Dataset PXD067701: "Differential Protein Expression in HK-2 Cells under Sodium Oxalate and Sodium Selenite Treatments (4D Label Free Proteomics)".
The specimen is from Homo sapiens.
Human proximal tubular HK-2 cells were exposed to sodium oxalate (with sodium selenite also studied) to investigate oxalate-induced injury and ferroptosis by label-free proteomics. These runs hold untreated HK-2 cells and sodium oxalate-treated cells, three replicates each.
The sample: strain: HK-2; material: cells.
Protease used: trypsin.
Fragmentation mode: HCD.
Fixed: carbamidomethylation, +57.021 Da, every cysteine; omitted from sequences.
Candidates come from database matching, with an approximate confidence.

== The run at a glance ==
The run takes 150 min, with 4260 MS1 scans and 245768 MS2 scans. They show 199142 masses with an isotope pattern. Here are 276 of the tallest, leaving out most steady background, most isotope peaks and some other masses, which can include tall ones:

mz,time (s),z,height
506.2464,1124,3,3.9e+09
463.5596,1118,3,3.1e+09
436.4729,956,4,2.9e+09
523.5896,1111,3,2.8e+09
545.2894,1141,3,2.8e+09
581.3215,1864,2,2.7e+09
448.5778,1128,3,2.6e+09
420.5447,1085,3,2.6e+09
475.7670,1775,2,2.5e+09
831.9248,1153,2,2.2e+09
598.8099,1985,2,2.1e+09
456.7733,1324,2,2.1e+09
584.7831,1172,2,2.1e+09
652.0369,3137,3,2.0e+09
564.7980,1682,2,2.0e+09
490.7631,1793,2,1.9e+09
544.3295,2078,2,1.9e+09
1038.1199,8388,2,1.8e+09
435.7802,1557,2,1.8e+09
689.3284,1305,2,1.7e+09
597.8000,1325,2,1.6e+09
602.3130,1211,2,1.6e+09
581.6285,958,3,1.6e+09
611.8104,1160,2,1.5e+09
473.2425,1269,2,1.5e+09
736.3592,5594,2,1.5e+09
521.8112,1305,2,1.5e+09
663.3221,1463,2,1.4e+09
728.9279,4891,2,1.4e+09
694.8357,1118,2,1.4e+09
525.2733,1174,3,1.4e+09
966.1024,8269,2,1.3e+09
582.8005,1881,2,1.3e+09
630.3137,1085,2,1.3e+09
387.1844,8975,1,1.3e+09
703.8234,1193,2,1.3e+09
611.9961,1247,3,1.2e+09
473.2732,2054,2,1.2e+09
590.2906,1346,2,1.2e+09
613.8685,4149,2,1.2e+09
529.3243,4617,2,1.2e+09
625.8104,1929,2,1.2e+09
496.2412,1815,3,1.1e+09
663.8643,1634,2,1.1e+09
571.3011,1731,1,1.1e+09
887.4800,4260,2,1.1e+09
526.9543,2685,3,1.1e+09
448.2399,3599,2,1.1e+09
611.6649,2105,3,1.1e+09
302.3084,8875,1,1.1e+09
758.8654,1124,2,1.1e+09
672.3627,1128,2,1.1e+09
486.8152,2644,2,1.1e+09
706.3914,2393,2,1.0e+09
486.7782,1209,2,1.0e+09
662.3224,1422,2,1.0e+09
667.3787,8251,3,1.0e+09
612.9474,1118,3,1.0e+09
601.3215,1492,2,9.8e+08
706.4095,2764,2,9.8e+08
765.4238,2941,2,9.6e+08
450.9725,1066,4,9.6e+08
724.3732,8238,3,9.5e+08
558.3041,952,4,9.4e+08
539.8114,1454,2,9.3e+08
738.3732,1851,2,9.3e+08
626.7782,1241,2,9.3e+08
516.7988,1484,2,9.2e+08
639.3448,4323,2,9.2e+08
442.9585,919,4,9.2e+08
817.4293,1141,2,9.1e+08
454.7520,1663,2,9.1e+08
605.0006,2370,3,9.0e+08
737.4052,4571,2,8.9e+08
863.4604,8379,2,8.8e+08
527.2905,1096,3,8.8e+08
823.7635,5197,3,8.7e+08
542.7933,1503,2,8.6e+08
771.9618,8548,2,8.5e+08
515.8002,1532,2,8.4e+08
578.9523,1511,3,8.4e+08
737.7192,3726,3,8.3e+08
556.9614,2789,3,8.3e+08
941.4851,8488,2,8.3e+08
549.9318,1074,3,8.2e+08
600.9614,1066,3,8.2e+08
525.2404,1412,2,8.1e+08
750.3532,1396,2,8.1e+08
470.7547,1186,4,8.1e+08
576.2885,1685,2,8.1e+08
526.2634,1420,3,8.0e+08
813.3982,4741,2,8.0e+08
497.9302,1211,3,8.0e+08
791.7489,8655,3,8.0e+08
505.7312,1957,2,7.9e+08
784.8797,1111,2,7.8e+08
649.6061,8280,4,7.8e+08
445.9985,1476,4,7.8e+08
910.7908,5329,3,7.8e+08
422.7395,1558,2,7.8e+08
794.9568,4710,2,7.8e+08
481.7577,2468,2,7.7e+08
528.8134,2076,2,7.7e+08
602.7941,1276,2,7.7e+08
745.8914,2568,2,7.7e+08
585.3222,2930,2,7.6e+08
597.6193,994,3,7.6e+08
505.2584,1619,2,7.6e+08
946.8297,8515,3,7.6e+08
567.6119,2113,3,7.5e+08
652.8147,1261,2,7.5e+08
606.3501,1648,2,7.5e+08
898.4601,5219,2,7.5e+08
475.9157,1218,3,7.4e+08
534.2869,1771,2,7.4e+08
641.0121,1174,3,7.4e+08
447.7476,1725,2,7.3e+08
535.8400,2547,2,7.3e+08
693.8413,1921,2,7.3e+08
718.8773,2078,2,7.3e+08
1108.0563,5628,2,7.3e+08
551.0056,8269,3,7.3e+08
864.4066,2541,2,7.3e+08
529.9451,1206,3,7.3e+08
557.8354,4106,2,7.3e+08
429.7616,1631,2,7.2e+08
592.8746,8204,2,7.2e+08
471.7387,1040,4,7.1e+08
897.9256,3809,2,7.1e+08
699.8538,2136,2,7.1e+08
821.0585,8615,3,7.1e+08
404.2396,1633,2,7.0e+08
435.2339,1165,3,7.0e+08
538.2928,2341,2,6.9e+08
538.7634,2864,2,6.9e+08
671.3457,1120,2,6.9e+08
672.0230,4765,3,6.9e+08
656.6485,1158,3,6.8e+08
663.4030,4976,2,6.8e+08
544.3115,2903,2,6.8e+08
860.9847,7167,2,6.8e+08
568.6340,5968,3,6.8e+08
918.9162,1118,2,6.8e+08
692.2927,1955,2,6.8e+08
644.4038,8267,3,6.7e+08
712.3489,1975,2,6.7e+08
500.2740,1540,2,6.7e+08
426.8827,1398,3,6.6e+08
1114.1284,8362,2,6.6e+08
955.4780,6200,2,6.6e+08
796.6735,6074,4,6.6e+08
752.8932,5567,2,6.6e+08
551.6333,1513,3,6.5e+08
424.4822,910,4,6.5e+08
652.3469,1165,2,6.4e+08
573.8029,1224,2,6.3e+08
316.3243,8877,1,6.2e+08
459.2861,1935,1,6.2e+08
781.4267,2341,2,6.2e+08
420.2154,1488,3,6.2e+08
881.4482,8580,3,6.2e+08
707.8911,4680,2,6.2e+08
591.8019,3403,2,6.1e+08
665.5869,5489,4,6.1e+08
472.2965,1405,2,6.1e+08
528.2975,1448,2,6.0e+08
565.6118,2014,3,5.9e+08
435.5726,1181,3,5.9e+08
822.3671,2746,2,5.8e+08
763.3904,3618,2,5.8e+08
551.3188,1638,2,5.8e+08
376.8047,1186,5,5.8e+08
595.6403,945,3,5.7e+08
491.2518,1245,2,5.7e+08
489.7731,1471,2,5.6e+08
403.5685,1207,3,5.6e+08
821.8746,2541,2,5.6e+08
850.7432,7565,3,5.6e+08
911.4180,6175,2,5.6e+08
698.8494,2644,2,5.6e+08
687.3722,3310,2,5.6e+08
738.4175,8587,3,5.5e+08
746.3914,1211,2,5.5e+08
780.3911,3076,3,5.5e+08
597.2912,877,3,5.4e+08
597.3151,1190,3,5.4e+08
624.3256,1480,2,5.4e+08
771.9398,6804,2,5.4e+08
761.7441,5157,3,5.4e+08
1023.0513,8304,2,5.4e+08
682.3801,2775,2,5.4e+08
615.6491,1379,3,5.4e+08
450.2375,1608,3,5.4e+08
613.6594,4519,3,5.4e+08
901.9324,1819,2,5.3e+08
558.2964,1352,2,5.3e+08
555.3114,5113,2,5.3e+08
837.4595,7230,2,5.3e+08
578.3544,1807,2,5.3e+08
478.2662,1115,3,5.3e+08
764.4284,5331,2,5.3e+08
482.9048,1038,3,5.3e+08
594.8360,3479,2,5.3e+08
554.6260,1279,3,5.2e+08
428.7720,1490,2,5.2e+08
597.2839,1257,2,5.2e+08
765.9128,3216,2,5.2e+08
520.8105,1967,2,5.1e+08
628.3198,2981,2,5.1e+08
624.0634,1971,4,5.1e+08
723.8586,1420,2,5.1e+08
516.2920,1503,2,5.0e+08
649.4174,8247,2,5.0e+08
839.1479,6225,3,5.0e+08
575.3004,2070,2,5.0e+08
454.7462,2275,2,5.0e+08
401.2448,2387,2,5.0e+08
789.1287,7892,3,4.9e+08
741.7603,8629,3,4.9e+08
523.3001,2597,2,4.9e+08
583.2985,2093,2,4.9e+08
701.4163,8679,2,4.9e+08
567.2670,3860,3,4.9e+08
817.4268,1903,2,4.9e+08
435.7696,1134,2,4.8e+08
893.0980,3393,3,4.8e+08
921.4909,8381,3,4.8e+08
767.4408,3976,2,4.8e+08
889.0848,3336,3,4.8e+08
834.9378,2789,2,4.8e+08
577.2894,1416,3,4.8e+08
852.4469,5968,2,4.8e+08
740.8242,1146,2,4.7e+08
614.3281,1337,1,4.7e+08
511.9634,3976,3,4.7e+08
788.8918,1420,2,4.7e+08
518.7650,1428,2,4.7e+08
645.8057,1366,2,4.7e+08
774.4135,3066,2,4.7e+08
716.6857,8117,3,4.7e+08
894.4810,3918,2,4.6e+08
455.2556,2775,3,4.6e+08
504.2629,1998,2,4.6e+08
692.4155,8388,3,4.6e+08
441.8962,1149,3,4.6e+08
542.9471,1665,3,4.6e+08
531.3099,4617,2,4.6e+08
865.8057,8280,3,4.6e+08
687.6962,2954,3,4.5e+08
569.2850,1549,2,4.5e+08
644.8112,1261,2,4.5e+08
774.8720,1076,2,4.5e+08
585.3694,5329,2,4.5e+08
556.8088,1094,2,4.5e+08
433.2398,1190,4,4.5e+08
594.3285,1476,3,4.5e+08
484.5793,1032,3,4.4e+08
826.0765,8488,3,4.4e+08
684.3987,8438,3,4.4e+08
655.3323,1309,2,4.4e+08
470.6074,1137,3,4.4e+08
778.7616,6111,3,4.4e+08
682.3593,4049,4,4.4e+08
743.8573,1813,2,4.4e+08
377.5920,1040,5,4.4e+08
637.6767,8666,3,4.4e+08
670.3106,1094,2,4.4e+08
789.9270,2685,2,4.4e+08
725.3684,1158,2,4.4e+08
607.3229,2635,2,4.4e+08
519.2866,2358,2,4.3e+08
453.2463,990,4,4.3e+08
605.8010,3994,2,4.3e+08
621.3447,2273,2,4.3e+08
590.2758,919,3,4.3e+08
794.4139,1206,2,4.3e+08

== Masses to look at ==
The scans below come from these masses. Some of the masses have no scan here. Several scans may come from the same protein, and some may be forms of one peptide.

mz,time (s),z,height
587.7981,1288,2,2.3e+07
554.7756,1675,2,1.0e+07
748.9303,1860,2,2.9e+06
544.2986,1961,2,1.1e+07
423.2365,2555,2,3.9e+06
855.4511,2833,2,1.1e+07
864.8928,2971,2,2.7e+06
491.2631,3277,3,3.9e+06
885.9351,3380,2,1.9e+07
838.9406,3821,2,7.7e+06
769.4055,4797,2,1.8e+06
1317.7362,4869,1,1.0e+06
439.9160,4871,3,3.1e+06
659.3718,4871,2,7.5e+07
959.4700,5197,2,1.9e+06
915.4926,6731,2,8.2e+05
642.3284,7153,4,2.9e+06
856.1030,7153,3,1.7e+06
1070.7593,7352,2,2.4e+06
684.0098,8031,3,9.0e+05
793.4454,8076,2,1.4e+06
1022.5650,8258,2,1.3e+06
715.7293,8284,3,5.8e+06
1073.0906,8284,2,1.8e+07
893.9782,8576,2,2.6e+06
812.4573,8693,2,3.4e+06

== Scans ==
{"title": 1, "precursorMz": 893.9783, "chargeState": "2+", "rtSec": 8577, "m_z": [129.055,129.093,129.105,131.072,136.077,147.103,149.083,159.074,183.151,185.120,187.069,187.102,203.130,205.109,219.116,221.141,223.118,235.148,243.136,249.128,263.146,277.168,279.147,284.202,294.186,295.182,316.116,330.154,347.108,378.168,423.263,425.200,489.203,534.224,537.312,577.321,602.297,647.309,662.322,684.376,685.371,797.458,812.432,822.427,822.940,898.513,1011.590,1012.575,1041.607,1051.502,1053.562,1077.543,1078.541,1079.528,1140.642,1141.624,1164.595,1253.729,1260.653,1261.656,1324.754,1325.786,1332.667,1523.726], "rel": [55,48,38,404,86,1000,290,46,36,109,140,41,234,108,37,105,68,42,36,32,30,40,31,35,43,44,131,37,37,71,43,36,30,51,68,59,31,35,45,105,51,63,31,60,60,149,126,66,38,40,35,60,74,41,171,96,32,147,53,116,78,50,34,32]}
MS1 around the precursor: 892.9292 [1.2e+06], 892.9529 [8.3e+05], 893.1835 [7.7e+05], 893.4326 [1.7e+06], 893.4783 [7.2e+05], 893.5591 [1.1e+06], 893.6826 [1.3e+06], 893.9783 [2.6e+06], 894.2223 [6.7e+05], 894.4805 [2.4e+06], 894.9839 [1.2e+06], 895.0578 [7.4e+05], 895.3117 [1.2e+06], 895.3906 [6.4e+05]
Possible identities:
1) GEEFALEITIFNYLK, secure, 99%
Annotated peaks:
136.077	Y immonium
159.074	a2+
187.069	b2+
316.116	b3+
423.263	y3+
534.224	b5+
537.312	y4+
647.309	b6+
684.376	y5+
797.458	y6+
898.513	y7+
1011.590	y8+
1140.642	y9+
1253.729	y10+
1324.754	y11+

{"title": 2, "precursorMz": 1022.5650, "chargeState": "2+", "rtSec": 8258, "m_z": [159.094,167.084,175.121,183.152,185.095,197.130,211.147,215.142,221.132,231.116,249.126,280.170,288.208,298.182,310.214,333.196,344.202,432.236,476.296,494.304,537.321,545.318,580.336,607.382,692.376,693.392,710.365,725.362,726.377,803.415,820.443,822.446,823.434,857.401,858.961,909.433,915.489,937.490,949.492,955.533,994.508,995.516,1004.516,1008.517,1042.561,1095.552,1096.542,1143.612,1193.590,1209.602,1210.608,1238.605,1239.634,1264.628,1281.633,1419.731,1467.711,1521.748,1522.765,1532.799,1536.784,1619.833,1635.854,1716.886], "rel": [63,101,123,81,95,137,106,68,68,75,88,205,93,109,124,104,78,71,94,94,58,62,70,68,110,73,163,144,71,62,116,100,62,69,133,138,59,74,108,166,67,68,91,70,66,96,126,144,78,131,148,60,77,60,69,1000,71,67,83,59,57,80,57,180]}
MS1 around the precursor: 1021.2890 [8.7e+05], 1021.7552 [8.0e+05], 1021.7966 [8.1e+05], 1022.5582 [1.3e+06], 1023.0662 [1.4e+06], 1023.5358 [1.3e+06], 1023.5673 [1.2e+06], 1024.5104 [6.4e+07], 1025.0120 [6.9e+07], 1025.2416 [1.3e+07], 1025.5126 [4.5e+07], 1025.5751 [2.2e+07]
Possible identities:
1) LTLPSLPLNSADEIYELR, secure, 99%
Annotated peaks:
175.121	y1+
197.130	b2-H2O+
215.142	b2+
280.170	int. LPS-H2O
288.208	y2+
298.182	int. LPS
310.214	b3-H2O+
494.304	b5-H2O+
607.382	b6-H2O+
693.392	y5+
710.365	y12++
822.446	y6+
858.961	y15++
915.489	y16++
937.490	y7+
1008.517	y8+
1095.552	y9+
1209.602	y10+
1210.608	y10+ iso1
1419.731	y12+
1532.799	y13+
1619.833	y14+
1716.886	y15+

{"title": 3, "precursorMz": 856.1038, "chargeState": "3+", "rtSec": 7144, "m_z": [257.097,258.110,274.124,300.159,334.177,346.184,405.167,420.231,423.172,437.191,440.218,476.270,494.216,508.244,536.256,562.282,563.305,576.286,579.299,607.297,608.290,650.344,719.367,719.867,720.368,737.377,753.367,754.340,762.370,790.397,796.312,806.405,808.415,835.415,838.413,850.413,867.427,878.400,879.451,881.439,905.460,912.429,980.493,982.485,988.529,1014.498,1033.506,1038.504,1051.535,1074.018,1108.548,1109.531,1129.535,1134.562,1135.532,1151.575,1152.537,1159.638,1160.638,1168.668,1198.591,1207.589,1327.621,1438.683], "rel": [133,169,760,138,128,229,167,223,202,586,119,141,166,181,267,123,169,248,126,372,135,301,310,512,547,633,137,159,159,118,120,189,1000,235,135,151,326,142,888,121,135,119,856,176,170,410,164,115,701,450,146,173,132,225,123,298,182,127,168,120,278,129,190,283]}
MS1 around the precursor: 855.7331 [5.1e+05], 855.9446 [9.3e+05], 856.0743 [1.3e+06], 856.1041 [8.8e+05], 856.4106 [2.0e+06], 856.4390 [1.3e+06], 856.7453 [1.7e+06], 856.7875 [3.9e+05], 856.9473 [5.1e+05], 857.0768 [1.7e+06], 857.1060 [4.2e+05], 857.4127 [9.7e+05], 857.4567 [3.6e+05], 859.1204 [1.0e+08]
Possible identities:
1) KYQPNIDVQESIHFLESEFSR, probable, 90%
Annotated peaks:
420.231	b3+
576.286	y9++
607.297	y5-H2O+
754.340	y6+
850.413	b14++
867.427	y7+
1014.498	y8+
1074.018	y18++
1129.535	y19-NH3++
1151.575	y9+
1198.591	b10-NH3+
Probable co-eluting peptide: LCYVALDFEQEM(ox)ATAASSSSLEK, 3+, precursor 856.07. Ions: b2+ 274.124, b3+ 437.191, b4+ 536.256, y5+ 563.305, y6+ 650.344, y7+ 737.377, y8+ 808.415, y9+ 879.451, y10+ 980.493, b8+ 982.485, y11+ 1051.535, y13+ 1327.621

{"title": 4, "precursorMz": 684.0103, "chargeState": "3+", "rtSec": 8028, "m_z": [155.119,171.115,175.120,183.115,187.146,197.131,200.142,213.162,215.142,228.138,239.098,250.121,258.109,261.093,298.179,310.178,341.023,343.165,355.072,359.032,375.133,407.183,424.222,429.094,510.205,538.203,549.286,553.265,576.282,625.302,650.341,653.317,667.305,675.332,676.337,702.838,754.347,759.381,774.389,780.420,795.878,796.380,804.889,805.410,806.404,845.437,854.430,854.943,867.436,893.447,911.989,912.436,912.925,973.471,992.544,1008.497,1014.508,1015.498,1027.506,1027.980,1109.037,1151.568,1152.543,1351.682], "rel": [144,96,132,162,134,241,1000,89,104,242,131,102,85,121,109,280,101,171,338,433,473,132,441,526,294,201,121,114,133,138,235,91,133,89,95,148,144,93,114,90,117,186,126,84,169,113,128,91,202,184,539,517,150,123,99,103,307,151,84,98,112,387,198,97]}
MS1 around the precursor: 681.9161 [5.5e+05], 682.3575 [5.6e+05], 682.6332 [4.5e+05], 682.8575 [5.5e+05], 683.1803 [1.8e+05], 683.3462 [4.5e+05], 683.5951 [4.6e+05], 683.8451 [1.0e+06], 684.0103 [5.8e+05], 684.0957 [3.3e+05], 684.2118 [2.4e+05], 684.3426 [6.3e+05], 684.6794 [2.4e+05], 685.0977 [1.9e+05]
Against scan 3, this peptide measures about 516.28 Da lighter. Recurring here: that scan's y6+, y7+, y8+, y9+ and y9++.
Possible identities:
1) NIDVQESIHFLESEFSR, secure, 99%
Annotated peaks:
175.120	y1+
200.142	a2+
228.138	b2+
343.165	b3+
424.222	b4-H2O+
553.265	b5-NH3+
576.282	y9++
625.302	y5+
676.337	y11++
754.347	y6+
795.878	y13-H2O++
796.380	y13-NH3++
804.889	y13++
845.437	y14-H2O++
854.430	y14++
867.436	y7+
1014.508	y8+
1151.568	y9+
1351.682	y11+

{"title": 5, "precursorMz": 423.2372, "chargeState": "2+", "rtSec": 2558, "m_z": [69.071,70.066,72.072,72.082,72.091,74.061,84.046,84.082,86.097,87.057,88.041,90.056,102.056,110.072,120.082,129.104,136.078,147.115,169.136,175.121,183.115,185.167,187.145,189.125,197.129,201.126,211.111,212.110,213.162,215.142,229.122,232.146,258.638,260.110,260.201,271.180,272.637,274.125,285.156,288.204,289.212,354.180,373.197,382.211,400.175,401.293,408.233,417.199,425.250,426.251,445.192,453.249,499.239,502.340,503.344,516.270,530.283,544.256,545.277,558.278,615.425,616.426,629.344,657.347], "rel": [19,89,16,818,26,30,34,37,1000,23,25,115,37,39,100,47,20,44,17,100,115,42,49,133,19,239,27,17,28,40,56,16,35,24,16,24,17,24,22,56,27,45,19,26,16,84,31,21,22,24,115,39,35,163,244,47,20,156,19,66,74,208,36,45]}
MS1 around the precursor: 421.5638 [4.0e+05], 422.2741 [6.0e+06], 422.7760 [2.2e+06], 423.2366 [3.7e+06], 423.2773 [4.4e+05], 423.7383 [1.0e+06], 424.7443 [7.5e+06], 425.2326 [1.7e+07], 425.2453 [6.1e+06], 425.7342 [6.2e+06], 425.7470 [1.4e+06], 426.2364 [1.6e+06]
Possible identities:
1) VGGACVLVA, uncertain, 60%
2) anything else, uncertain, 40%
Annotated peaks:
72.082	V immonium
86.097	L/I immonium
90.056	y1+
129.104	a2+
185.167	int. VL-CO
189.125	y2+
213.162	int. VL
260.110	int. CV
285.156	b4+
373.197	int. CVL
417.199	a5+
445.192	b5+
544.256	b6+
657.347	b7+

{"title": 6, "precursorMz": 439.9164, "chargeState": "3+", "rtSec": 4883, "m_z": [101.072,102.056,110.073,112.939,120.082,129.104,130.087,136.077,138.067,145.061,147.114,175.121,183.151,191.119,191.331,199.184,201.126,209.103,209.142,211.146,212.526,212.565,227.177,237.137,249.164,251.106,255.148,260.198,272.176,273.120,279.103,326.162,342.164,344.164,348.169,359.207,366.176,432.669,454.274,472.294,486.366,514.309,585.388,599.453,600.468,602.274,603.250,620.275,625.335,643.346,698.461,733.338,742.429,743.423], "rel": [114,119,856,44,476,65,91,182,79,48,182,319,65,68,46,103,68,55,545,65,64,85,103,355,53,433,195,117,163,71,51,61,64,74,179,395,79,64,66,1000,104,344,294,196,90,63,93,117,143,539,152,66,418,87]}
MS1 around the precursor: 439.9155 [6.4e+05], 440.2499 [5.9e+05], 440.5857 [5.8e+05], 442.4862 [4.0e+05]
Possible identities:
1) SGQAFELILSPR, secure, 99%
Annotated peaks:
101.072	Q immonium
102.056	E immonium
120.082	F immonium
145.061	b2+
175.121	y1+
255.148	y2-NH3+
272.176	y2+
273.120	b3+
344.164	b4+
359.207	y3+
454.274	y4-H2O+
472.294	y4+
514.309	y9-H2O++
585.388	y5+
602.274	b6-H2O+
603.250	b6-NH3+
620.275	b6+
698.461	y6+
733.338	b7+

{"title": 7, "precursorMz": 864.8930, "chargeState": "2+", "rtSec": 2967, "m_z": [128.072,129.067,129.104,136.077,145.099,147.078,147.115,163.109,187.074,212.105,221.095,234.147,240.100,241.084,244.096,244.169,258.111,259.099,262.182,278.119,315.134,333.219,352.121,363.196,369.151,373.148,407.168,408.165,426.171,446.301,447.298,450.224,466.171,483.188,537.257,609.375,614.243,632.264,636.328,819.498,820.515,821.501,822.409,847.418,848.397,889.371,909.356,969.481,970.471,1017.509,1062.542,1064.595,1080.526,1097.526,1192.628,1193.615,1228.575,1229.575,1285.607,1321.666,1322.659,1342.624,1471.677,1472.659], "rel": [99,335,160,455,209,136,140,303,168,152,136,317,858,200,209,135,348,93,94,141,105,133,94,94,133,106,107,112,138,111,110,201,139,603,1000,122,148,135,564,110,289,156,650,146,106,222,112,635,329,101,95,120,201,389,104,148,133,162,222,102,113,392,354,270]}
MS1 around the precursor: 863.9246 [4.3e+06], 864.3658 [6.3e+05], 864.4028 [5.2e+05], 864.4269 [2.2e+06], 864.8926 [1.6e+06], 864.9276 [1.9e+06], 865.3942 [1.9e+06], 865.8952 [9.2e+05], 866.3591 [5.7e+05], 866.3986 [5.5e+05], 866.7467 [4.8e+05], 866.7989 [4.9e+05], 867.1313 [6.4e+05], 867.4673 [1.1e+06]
Possible identities:
1) EQEGGMQFWVSSESK, secure, 99%
Annotated peaks:
129.104	y1-H2O+
147.115	y1+
187.074	int. EG
234.147	y2+
240.100	b2-H2O+
241.084	b2-NH3+
244.096	int. EGG
258.111	b2+
315.134	int. QEG
363.196	y3+
426.171	b4-H2O+
450.224	y4+
483.188	b5-H2O+
537.257	y5+
636.328	y6+
822.409	y7+
969.481	y8+
1228.575	y10+
1229.575	y10+ iso1
1285.607	y11+
1342.624	y12+
1471.677	y13+

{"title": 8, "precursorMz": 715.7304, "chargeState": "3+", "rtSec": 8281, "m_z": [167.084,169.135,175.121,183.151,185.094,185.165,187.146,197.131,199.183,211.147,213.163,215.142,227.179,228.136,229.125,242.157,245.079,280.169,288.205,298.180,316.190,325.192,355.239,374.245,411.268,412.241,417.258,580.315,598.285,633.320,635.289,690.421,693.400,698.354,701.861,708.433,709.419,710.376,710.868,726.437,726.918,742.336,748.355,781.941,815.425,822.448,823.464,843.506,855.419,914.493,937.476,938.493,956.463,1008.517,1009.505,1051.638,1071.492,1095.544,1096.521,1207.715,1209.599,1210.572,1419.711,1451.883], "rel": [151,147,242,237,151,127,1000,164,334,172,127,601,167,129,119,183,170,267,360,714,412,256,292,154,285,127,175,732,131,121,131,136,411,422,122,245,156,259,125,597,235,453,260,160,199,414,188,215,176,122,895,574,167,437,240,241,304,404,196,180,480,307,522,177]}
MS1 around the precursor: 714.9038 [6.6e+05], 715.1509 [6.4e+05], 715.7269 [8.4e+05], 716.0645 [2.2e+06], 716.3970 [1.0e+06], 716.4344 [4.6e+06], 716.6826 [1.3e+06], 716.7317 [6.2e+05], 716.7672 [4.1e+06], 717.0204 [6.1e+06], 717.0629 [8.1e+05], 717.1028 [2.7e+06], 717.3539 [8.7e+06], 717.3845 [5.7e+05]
Against scan 2, this peptide measures about 101.05 Da heavier. Recurring here: scan 2's y5+, y6+, y7+, y8+, y9+, y10+, y12+ and y12++. Shifted by that mass: that scan's b2+ to 316.190 (b3+ here).
Possible identities:
1) TLTLPSLPLNSADEIYELR, secure, 99%
Annotated peaks:
167.084	int. PS-H2O
175.121	y1+
183.151	int. LP-CO
185.094	int. PS
187.146	a2+
197.131	b2-H2O+
211.147	int. LP
215.142	b2+
228.136	int. LN
245.079	int. DE
288.205	y2+
298.180	b3-H2O+
316.190	b3+
325.192	int. PLN
411.268	b4-H2O+
580.315	y4+
693.400	y5+
701.861	y12-NH3++
708.433	b7-H2O+
710.376	y12++
726.437	b7+
822.448	y6+
937.476	y7+
1008.517	y8+
1095.544	y9+
1209.599	y10+
1419.711	y12+

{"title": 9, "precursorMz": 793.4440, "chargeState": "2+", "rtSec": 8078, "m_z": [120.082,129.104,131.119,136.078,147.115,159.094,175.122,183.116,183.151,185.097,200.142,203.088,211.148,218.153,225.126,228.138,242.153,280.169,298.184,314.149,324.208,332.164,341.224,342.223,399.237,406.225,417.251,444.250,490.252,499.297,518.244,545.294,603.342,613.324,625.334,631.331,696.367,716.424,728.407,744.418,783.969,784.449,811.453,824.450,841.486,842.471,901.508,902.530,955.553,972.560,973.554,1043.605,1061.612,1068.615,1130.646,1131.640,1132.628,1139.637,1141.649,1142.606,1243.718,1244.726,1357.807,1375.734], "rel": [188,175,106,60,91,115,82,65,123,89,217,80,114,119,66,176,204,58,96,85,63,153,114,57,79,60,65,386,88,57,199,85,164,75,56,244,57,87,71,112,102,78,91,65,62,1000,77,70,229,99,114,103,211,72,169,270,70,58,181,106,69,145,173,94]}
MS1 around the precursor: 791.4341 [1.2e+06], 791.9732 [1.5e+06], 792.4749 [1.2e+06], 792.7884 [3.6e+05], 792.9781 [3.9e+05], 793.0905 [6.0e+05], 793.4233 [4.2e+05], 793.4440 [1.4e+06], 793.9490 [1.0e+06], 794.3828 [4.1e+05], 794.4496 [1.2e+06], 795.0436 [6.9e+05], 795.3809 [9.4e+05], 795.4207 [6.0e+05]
Possible identities:
1) LPSFWIPSLTPEAK, secure, 99%
Annotated peaks:
120.082	F immonium
129.104	y1-H2O+
147.115	y1+
159.094	W immonium
183.151	a2+
200.142	y2-H2O+
211.148	b2+
218.153	y2+
280.169	b3-H2O+
298.184	b3+
332.164	int. PSF
444.250	y4+
518.244	int. PSFW
545.294	y5+
613.324	b5-H2O+
631.331	b5+
716.424	a6+
744.418	b6+
784.449	prec-H2O++
824.450	y8-H2O+
841.486	b7+
842.471	y8+
955.553	y9+
1141.649	y10+
1375.734	y12+

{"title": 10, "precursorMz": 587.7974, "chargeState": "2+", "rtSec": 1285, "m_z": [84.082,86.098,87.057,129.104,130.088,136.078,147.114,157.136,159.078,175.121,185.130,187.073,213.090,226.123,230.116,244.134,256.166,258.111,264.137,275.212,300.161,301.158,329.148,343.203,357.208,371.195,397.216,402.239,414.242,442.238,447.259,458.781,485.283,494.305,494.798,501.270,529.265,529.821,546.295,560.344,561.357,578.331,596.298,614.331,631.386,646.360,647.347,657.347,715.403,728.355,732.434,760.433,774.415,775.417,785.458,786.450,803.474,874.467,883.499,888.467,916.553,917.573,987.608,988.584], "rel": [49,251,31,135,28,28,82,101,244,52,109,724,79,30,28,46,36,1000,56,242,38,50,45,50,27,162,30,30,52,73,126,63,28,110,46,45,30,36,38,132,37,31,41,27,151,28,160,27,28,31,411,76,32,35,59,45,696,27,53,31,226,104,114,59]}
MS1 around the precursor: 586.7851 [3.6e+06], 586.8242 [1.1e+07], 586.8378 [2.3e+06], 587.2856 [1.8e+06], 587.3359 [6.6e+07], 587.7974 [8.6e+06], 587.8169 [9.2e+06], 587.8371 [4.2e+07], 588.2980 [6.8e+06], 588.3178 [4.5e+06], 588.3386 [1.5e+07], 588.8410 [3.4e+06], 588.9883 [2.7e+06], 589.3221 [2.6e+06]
Possible identities:
1) DGNQLTLEER, favoured, 70%
2) anything else, outside chance, 30%
Annotated peaks:
86.098	L/I immonium
87.057	N immonium
175.121	y1+
529.265	y4-NH3+
546.295	y4+
647.347	y5+
760.433	y6+

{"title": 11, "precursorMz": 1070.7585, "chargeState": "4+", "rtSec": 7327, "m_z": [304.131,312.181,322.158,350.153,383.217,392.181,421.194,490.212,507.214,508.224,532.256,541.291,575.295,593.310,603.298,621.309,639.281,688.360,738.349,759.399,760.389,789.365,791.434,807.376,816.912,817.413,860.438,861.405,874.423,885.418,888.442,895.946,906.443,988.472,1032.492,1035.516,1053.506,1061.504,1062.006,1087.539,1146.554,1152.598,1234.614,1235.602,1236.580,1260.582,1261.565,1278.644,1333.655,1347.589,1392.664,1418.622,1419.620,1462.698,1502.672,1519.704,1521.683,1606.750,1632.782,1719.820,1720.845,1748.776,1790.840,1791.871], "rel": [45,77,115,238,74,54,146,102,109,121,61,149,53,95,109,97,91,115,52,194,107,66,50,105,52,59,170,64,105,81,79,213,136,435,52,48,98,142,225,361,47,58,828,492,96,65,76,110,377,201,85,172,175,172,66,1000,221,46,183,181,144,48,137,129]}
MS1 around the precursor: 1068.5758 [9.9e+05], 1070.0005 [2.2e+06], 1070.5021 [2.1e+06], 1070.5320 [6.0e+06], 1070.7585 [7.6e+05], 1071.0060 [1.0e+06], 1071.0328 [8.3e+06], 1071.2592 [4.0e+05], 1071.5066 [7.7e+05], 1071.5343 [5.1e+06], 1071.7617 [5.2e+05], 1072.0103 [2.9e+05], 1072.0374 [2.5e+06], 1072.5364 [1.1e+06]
Possible identities: unassigned

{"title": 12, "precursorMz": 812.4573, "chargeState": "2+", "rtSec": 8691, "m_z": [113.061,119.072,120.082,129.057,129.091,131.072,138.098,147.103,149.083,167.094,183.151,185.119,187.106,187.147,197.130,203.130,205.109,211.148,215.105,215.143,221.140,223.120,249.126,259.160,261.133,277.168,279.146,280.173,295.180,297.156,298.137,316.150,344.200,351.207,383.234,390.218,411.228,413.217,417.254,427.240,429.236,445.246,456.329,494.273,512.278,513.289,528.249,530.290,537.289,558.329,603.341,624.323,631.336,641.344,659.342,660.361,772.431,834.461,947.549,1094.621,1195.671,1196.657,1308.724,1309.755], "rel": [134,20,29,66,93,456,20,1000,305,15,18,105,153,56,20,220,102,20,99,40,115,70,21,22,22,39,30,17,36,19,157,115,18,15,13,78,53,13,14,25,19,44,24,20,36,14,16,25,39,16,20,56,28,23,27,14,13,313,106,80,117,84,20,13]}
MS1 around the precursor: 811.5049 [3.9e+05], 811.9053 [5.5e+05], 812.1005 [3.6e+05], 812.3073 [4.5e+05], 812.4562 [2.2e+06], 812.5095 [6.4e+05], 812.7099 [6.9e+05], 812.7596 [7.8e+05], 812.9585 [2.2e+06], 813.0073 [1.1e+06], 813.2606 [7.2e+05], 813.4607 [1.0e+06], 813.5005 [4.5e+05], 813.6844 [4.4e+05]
Possible identities:
1) DVTLTFLPLSFWGK, secure, 99%
Annotated peaks:
120.082	F immonium
187.106	a2+
215.105	b2+
316.150	b3+
390.218	y3+
411.228	b4-H2O+
429.236	b4+
512.278	b5-H2O+
530.290	b5+
537.289	y4+
624.323	y5+
631.336	int. PLSFW
659.342	b6-H2O+
772.431	b7-H2O+
834.461	y7+
947.549	y8+
1094.621	y9+
1195.671	y10+

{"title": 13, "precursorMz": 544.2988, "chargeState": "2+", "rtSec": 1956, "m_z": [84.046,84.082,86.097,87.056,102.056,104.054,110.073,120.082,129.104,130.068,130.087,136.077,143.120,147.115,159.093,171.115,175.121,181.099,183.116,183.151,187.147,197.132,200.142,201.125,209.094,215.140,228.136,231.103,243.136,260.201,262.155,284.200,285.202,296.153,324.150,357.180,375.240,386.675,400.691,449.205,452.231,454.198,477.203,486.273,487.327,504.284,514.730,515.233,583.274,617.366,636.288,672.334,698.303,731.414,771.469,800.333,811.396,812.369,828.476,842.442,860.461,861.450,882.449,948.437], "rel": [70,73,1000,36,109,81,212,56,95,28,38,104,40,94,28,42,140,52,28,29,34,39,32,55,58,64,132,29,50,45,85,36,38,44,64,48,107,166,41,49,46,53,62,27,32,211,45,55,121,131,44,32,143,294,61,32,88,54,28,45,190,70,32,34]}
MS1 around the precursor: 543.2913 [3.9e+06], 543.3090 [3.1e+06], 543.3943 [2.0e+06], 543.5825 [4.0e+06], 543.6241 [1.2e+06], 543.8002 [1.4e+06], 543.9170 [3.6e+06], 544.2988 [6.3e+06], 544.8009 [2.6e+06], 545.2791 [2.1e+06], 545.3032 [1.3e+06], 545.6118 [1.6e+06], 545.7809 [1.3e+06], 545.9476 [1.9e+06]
Possible identities:
1) GGLENLELSR, secure, 99%
Annotated peaks:
84.046	E-H2O immonium
86.097	L/I immonium
87.056	a2+
102.056	E immonium
143.120	int. GL-CO
171.115	int. GL
175.121	y1+
183.116	int. LS-H2O
200.142	a3+
201.125	int. LS
215.140	int. LE-CO
228.136	b3+
243.136	int. LE
262.155	y2+
357.180	b4+
375.240	y3+
454.198	b5-NH3+
486.273	y4-H2O+
504.284	y4+
617.366	y5+
731.414	y6+
842.442	y7-H2O+
860.461	y7+

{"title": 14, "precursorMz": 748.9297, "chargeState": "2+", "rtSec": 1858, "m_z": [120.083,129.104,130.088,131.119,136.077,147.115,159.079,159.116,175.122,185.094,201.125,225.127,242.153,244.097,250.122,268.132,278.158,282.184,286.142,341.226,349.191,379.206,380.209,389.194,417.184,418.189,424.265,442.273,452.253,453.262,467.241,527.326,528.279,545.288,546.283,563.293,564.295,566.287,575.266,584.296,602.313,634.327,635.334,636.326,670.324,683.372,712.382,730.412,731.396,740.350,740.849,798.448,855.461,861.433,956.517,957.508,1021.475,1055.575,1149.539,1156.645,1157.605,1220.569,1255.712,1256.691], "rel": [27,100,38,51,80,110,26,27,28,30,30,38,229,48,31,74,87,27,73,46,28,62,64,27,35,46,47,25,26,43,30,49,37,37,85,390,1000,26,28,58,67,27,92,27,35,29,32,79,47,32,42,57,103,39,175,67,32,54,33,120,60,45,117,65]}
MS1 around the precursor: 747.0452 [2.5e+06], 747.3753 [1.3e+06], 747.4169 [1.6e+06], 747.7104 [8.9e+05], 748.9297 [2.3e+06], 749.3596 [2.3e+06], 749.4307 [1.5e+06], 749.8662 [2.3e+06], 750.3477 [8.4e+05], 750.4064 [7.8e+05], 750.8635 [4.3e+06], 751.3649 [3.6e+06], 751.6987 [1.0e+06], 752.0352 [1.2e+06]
Possible identities:
1) IQVTVTGPSSPSPVK, secure, 99%
Annotated peaks:
129.104	y1-H2O+
130.088	y1-NH3+
147.115	y1+
225.127	b2-NH3+
242.153	b2+
341.226	b3+
424.265	b4-H2O+
442.273	b4+
527.326	y5+
683.372	y7-H2O+
798.448	y8+
855.461	y9+
956.517	y10+
1055.575	y11+
1156.645	y12+
1255.712	y13+

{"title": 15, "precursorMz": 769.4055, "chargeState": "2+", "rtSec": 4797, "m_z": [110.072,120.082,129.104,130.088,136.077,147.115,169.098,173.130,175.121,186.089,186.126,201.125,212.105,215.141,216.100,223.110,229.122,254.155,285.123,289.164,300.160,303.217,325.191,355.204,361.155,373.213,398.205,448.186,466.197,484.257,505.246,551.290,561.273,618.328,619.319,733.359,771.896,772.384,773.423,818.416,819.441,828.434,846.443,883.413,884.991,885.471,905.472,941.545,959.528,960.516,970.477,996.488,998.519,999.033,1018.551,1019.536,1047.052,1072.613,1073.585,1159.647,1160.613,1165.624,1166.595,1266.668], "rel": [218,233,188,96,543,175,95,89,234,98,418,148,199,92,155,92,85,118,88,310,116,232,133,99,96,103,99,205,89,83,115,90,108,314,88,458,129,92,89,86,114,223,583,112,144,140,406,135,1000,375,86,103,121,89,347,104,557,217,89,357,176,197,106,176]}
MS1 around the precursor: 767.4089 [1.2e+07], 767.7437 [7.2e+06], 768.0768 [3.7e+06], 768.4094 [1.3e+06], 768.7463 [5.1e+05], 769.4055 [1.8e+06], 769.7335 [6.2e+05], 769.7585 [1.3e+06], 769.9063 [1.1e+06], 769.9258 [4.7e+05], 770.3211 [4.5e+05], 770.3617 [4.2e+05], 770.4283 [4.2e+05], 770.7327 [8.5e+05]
Possible identities:
1) YSQSILLDLTDNR, secure, 99%
Annotated peaks:
136.077	Y immonium
175.121	y1+
223.110	a2+
289.164	y2+
361.155	b3-H2O+
448.186	b4-H2O+
466.197	b4+
505.246	y4+
561.273	b5-H2O+
618.328	y5+
733.359	y6+
828.434	y7-H2O+
846.443	y7+
959.528	y8+
1072.613	y9+
1159.647	y10+

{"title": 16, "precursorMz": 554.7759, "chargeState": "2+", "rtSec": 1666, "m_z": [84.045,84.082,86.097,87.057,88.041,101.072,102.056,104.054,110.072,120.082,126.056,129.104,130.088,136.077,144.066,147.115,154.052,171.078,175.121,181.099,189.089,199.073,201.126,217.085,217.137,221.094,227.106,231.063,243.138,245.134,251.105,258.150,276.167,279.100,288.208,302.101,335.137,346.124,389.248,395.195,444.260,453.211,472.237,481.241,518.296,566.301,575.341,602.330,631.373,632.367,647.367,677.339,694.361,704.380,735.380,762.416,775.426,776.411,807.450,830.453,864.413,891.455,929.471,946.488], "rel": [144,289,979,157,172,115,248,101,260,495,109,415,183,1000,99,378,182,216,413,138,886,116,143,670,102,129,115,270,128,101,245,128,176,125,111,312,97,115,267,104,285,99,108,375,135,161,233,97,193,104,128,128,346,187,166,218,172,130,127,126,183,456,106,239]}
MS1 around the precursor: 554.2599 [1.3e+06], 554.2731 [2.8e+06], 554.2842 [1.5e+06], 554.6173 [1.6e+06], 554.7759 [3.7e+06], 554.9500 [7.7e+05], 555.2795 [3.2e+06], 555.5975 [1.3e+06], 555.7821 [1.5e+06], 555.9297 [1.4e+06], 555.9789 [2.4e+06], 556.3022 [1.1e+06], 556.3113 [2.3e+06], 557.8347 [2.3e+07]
Possible identities:
1) DDAIQLYDR, probable, 90%
Annotated peaks:
84.045	Q-NH3 immonium
86.097	L/I immonium
88.041	a1+
101.072	Q immonium
136.077	Y immonium
175.121	y1+
231.063	b2+
302.101	b3+
453.211	y3+
566.301	y4+
677.339	y5-NH3+
694.361	y5+
807.450	y6+

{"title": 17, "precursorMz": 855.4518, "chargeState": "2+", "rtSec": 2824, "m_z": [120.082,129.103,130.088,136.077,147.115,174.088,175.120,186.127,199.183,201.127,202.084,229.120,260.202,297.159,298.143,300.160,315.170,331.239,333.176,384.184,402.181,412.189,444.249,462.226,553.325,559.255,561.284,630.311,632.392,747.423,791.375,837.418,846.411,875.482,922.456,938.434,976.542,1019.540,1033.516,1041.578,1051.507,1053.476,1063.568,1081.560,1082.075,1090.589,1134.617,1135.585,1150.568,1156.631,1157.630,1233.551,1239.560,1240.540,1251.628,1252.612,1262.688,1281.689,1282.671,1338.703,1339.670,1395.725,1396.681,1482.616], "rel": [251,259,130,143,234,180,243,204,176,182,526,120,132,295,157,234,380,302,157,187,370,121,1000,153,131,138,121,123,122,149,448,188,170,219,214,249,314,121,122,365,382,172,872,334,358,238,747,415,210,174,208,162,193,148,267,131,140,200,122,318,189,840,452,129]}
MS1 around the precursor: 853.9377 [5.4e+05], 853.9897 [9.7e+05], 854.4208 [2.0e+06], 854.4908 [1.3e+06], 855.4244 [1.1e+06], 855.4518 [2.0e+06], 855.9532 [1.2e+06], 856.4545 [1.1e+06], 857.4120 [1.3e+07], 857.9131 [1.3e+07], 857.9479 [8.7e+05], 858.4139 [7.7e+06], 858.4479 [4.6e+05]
Possible identities:
1) NSLGGFASTQDTTVALK, secure, 99%
Annotated peaks:
120.082	F immonium
129.103	y1-H2O+
130.088	y1-NH3+
147.115	y1+
174.088	a2+
202.084	b2+
260.202	y2+
297.159	b3-H2O+
298.143	b3-NH3+
315.170	b3+
331.239	y3+
412.189	b5-NH3+
559.255	b6-NH3+
632.392	y6+
747.423	y7+
875.482	y8+
976.542	y9+
1063.568	y10+
1134.617	y11+
1281.689	y12+
1338.703	y13+
1395.725	y14+

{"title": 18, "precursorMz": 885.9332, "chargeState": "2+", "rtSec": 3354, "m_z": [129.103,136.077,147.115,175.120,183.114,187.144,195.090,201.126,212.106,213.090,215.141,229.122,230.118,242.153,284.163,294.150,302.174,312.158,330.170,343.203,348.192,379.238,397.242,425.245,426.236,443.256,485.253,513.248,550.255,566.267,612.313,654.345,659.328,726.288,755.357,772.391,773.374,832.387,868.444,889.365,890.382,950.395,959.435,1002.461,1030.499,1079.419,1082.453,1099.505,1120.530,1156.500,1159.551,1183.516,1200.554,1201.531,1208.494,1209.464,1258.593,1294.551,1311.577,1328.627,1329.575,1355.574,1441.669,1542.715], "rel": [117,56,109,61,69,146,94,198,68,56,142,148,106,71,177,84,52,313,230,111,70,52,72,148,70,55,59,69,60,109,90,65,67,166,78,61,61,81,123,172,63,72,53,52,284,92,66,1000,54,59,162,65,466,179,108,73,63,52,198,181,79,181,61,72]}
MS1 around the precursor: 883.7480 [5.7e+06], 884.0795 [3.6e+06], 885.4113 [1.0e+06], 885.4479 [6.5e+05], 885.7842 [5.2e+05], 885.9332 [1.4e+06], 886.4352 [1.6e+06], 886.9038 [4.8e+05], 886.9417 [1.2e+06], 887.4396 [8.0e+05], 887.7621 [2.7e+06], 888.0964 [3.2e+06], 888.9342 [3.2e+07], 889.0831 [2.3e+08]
Possible identities:
1) EVTLQTPLYCSMNSK, secure, 99%
Annotated peaks:
129.103	y1-H2O+
136.077	Y immonium
147.115	y1+
201.126	a2+
212.106	int. QT-H2O
215.141	int. TL
229.122	b2+
230.118	int. QT
242.153	int. LQ
302.174	a3+
312.158	b3-H2O+
330.170	b3+
343.203	int. TLQ
348.192	y3+
425.245	b4-H2O+
443.256	b4+
550.255	y9++
566.267	y5+
889.365	y7+
1002.461	y8+
1099.505	y9+
1183.516	y10-NH3+
1200.554	y10+
1311.577	y11-NH3+
1328.627	y11+

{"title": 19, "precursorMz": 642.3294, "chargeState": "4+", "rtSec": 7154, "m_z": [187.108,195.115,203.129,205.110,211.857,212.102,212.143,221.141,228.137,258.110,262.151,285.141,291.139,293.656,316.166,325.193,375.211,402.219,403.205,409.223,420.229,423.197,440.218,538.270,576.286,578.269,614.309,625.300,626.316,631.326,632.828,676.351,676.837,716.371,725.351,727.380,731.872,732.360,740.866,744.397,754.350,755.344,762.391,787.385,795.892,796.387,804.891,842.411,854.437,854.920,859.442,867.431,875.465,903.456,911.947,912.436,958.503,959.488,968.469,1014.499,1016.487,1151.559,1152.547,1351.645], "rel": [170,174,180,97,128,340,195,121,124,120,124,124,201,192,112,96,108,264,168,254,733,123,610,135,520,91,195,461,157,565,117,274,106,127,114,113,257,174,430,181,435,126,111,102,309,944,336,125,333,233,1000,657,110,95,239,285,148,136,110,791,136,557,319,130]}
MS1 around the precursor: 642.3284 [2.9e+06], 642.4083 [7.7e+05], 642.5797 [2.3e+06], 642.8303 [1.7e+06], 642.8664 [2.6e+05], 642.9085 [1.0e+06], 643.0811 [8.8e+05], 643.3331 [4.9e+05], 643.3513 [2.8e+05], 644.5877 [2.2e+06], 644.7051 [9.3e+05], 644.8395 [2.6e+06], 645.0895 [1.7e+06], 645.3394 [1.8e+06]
Same neutral mass as scan 3, in a different charge state and at about the same time. Recurring here: that scan's b3+, y6+, y7+, y8+, y9+ and y9++.
Possible identities:
1) KYQPNIDVQESIHFLESEFSR, secure, 99%
Annotated peaks:
205.110	y3++
228.137	int. NI
258.110	int. QE
262.151	y2+
316.166	b5++
325.193	int. PNI
402.219	b3-H2O+
403.205	b3-NH3+
409.223	y3+
420.229	b3+
440.218	int. PNID
538.270	y4+
576.286	y9++
614.309	b5-NH3+
625.300	y5+
631.326	b5+
632.828	y10++
676.351	y11++
716.371	y18+++
727.380	b6-NH3+
731.872	y12-H2O++
732.360	y12-NH3++
740.866	y12++
744.397	b6+
754.350	y6+
795.892	y13-H2O++
796.387	y13-NH3++
804.891	y13++
842.411	b7-NH3+
854.437	y14++
859.442	b7+
867.431	y7+
911.947	y15++
958.503	b8+
959.488	y16-H2O++
968.469	y16++
1014.499	y8+
1016.487	y17-H2O++
1151.559	y9+

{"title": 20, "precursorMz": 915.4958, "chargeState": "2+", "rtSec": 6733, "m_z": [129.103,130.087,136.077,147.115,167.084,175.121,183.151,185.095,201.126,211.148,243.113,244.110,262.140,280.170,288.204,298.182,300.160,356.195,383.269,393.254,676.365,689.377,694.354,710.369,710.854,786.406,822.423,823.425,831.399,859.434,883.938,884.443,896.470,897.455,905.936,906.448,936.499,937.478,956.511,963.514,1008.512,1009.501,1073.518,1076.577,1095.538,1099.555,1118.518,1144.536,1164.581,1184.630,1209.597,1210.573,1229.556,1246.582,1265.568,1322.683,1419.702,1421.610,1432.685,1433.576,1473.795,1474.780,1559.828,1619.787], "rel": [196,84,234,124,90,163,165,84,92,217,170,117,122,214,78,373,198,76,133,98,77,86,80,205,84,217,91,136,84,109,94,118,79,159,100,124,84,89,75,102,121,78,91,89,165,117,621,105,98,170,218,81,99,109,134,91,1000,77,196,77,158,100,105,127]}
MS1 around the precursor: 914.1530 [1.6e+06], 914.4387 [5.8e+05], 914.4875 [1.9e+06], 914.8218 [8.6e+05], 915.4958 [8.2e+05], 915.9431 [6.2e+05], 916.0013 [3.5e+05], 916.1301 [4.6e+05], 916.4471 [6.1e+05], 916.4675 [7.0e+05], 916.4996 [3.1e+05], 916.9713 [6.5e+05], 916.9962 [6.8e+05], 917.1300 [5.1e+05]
Relative to scan 2, this peptide measures about 214.14 Da lighter. Shared peaks include that scan's y1+, y2+, y7+, y8+, y9+, y10+, y12+ and y12++.
Possible identities:
1) LPSLPLNSADEIYELR, secure, 99%
Annotated peaks:
136.077	Y immonium
175.121	y1+
183.151	a2+
211.148	b2+
280.170	b3-H2O+
288.204	y2+
298.182	b3+
393.254	b4-H2O+
676.365	y5-NH3+
710.369	y12++
822.423	y6+
937.478	y7+
1008.512	y8+
1095.538	y9+
1209.597	y10+
1322.683	y11+
1419.702	y12+

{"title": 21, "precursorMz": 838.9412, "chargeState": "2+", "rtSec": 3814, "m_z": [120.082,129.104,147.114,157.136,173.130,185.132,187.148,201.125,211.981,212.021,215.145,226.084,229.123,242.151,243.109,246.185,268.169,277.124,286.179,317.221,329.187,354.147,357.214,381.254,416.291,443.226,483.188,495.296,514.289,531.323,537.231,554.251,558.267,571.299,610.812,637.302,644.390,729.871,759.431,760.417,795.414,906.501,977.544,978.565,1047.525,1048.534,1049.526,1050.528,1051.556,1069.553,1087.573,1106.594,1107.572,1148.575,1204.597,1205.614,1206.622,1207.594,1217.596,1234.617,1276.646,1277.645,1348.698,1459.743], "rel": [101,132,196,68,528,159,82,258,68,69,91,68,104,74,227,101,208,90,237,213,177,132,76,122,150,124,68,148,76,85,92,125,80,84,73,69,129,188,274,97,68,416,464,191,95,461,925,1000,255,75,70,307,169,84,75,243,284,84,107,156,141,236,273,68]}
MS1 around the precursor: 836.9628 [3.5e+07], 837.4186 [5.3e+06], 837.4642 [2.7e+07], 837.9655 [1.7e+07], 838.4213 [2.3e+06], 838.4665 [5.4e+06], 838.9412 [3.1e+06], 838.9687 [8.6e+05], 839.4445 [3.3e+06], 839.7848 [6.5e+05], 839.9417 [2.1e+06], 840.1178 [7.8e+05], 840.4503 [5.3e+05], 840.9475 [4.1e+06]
Possible identities:
1) SIQNQEAFDLDVAVK, secure, 99%
Annotated peaks:
120.082	F immonium
129.104	y1-H2O+
147.114	y1+
173.130	a2+
201.125	b2+
246.185	y2+
317.221	y3+
329.187	b3+
416.291	y4+
443.226	b4+
514.289	y5-NH3+
531.323	y5+
554.251	b5-NH3+
571.299	b5+
644.390	y6+
729.871	y13-H2O++
759.431	y7+
795.414	y14++
906.501	y8+
977.544	y9+
1106.594	y10+
1217.596	y11-NH3+
1234.617	y11+
1348.698	y12+
1459.743	y13-NH3+

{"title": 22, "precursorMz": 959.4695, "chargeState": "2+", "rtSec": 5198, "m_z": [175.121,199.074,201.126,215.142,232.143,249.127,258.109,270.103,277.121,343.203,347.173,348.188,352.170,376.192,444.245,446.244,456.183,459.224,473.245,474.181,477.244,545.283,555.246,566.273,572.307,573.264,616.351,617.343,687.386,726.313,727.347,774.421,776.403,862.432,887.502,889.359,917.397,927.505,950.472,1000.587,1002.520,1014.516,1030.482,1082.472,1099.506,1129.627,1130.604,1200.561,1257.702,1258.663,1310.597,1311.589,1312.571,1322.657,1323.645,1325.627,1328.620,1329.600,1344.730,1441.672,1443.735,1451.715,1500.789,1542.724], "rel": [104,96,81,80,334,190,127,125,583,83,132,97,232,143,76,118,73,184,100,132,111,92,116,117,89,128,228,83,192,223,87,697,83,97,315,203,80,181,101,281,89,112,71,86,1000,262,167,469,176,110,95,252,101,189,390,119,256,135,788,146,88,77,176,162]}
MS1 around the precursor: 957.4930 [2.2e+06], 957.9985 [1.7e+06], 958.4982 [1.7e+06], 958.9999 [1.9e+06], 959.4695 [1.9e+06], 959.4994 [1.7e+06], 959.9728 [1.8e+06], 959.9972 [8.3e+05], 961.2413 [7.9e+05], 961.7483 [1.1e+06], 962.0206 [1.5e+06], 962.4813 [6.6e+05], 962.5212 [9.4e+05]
Compared with scan 18, this peptide measures about 147.07 Da heavier. The peaks in common include scan 18's y3+, y5+, y7+, y9+, y10+ and y11+. Shifted by that mass: that scan's b2+ to 376.192 (b3+ here), b3+ to 477.244 (b4+ here).
Possible identities:
1) FEVTLQTPLYCSMNSK, secure, 99%
Annotated peaks:
249.127	a2+
277.121	b2+
343.203	int. TLQ
348.188	y3+
376.192	b3+
459.224	b4-H2O+
477.244	b4+
566.273	y5+
572.307	b5-H2O+
726.313	y6+
889.359	y7+
950.472	prec-H2O++
1082.472	y9-NH3+
1099.506	y9+
1200.561	y10+
1310.597	y11-H2O+
1311.589	y11-NH3+
1328.620	y11+
1441.672	y12+
1542.724	y13+

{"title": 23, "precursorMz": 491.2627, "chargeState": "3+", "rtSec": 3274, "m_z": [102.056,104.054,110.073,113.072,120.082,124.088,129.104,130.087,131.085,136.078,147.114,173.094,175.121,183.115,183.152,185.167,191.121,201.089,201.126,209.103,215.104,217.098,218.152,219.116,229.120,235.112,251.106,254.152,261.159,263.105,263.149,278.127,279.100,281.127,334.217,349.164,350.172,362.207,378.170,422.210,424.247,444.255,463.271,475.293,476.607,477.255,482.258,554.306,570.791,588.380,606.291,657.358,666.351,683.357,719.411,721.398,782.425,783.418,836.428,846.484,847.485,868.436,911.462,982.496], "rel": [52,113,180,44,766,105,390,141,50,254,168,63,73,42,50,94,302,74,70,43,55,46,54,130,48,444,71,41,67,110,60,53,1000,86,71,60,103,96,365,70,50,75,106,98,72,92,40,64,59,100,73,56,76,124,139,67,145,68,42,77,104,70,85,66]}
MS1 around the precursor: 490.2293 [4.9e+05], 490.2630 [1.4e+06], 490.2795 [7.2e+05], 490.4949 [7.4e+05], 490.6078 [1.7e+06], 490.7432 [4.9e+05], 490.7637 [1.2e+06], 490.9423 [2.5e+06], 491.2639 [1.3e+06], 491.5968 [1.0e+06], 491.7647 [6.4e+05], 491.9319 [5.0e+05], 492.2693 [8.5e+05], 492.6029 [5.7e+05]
Possible identities:
1) AFLSAAEVEEHLR, probable, 95%
Annotated peaks:
102.056	E immonium
110.073	H immonium
120.082	F immonium
175.121	y1+
191.121	a2+
219.116	b2+
554.306	y4+
570.791	y10++
683.357	y5+
782.425	y6+
911.462	y7+
982.496	y8+

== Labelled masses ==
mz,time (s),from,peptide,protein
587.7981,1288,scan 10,DGNQLTLEER (uncertain),"CD109, if the peptide is right"
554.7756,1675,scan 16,DDAIQLYDR,EMC2
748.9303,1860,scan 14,IQVTVTGPSSPSPVK,CD109
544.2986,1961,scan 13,GGLENLELSR,EMC2
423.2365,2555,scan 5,VGGACVLVA (uncertain),"RPL27A, if the peptide is right"
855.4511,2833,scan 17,NSLGGFASTQDTTVALK,CD109
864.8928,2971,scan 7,EQEGGMQFWVSSESK,CD109
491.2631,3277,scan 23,AFLSAAEVEEHLR,CRYM
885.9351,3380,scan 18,EVTLQTPLYCSMNSK,CD109
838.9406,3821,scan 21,SIQNQEAFDLDVAVK,CD109
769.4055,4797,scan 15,YSQSILLDLTDNR,CD109
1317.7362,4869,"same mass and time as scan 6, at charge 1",SGQAFELILSPR,STMN1
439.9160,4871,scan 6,SGQAFELILSPR,STMN1
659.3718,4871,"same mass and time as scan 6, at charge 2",SGQAFELILSPR,STMN1
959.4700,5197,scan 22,FEVTLQTPLYCSMNSK,CD109
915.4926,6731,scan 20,LPSLPLNSADEIYELR,CD109
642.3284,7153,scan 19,KYQPNIDVQESIHFLESEFSR,CD109
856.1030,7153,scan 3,KYQPNIDVQESIHFLESEFSR,CD109
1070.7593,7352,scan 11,unknown,-
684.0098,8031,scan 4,NIDVQESIHFLESEFSR,CD109
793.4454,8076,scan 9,LPSFWIPSLTPEAK,NOSIP
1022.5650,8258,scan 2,LTLPSLPLNSADEIYELR,CD109
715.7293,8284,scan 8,TLTLPSLPLNSADEIYELR,CD109
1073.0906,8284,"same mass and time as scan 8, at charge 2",TLTLPSLPLNSADEIYELR,CD109
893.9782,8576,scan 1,GEEFALEITIFNYLK,CD109
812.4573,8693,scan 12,DVTLTFLPLSFWGK,CD109

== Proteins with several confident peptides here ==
- Scans 1, 2, 3, 4, 7, 8, 12, 14, 15, 17, 18, 19, 20, 21 and 22: 14 peptides of CD109 antigen (CD109, Q6YHK3). These scans cover residues 87-105, 229-244, 263-276, 761-775, 860-872, 1061-1081, 1116-1130, 1173-1189, 1205-1219 and 1274-1288 of its 1445 residues. Scan 10 may belong here too.
- Scans 13 and 16: 2 peptides of ER membrane protein complex subunit 2 (EMC2, Q15006). These scans cover residues 104-112 and 203-212 of its 297 residues.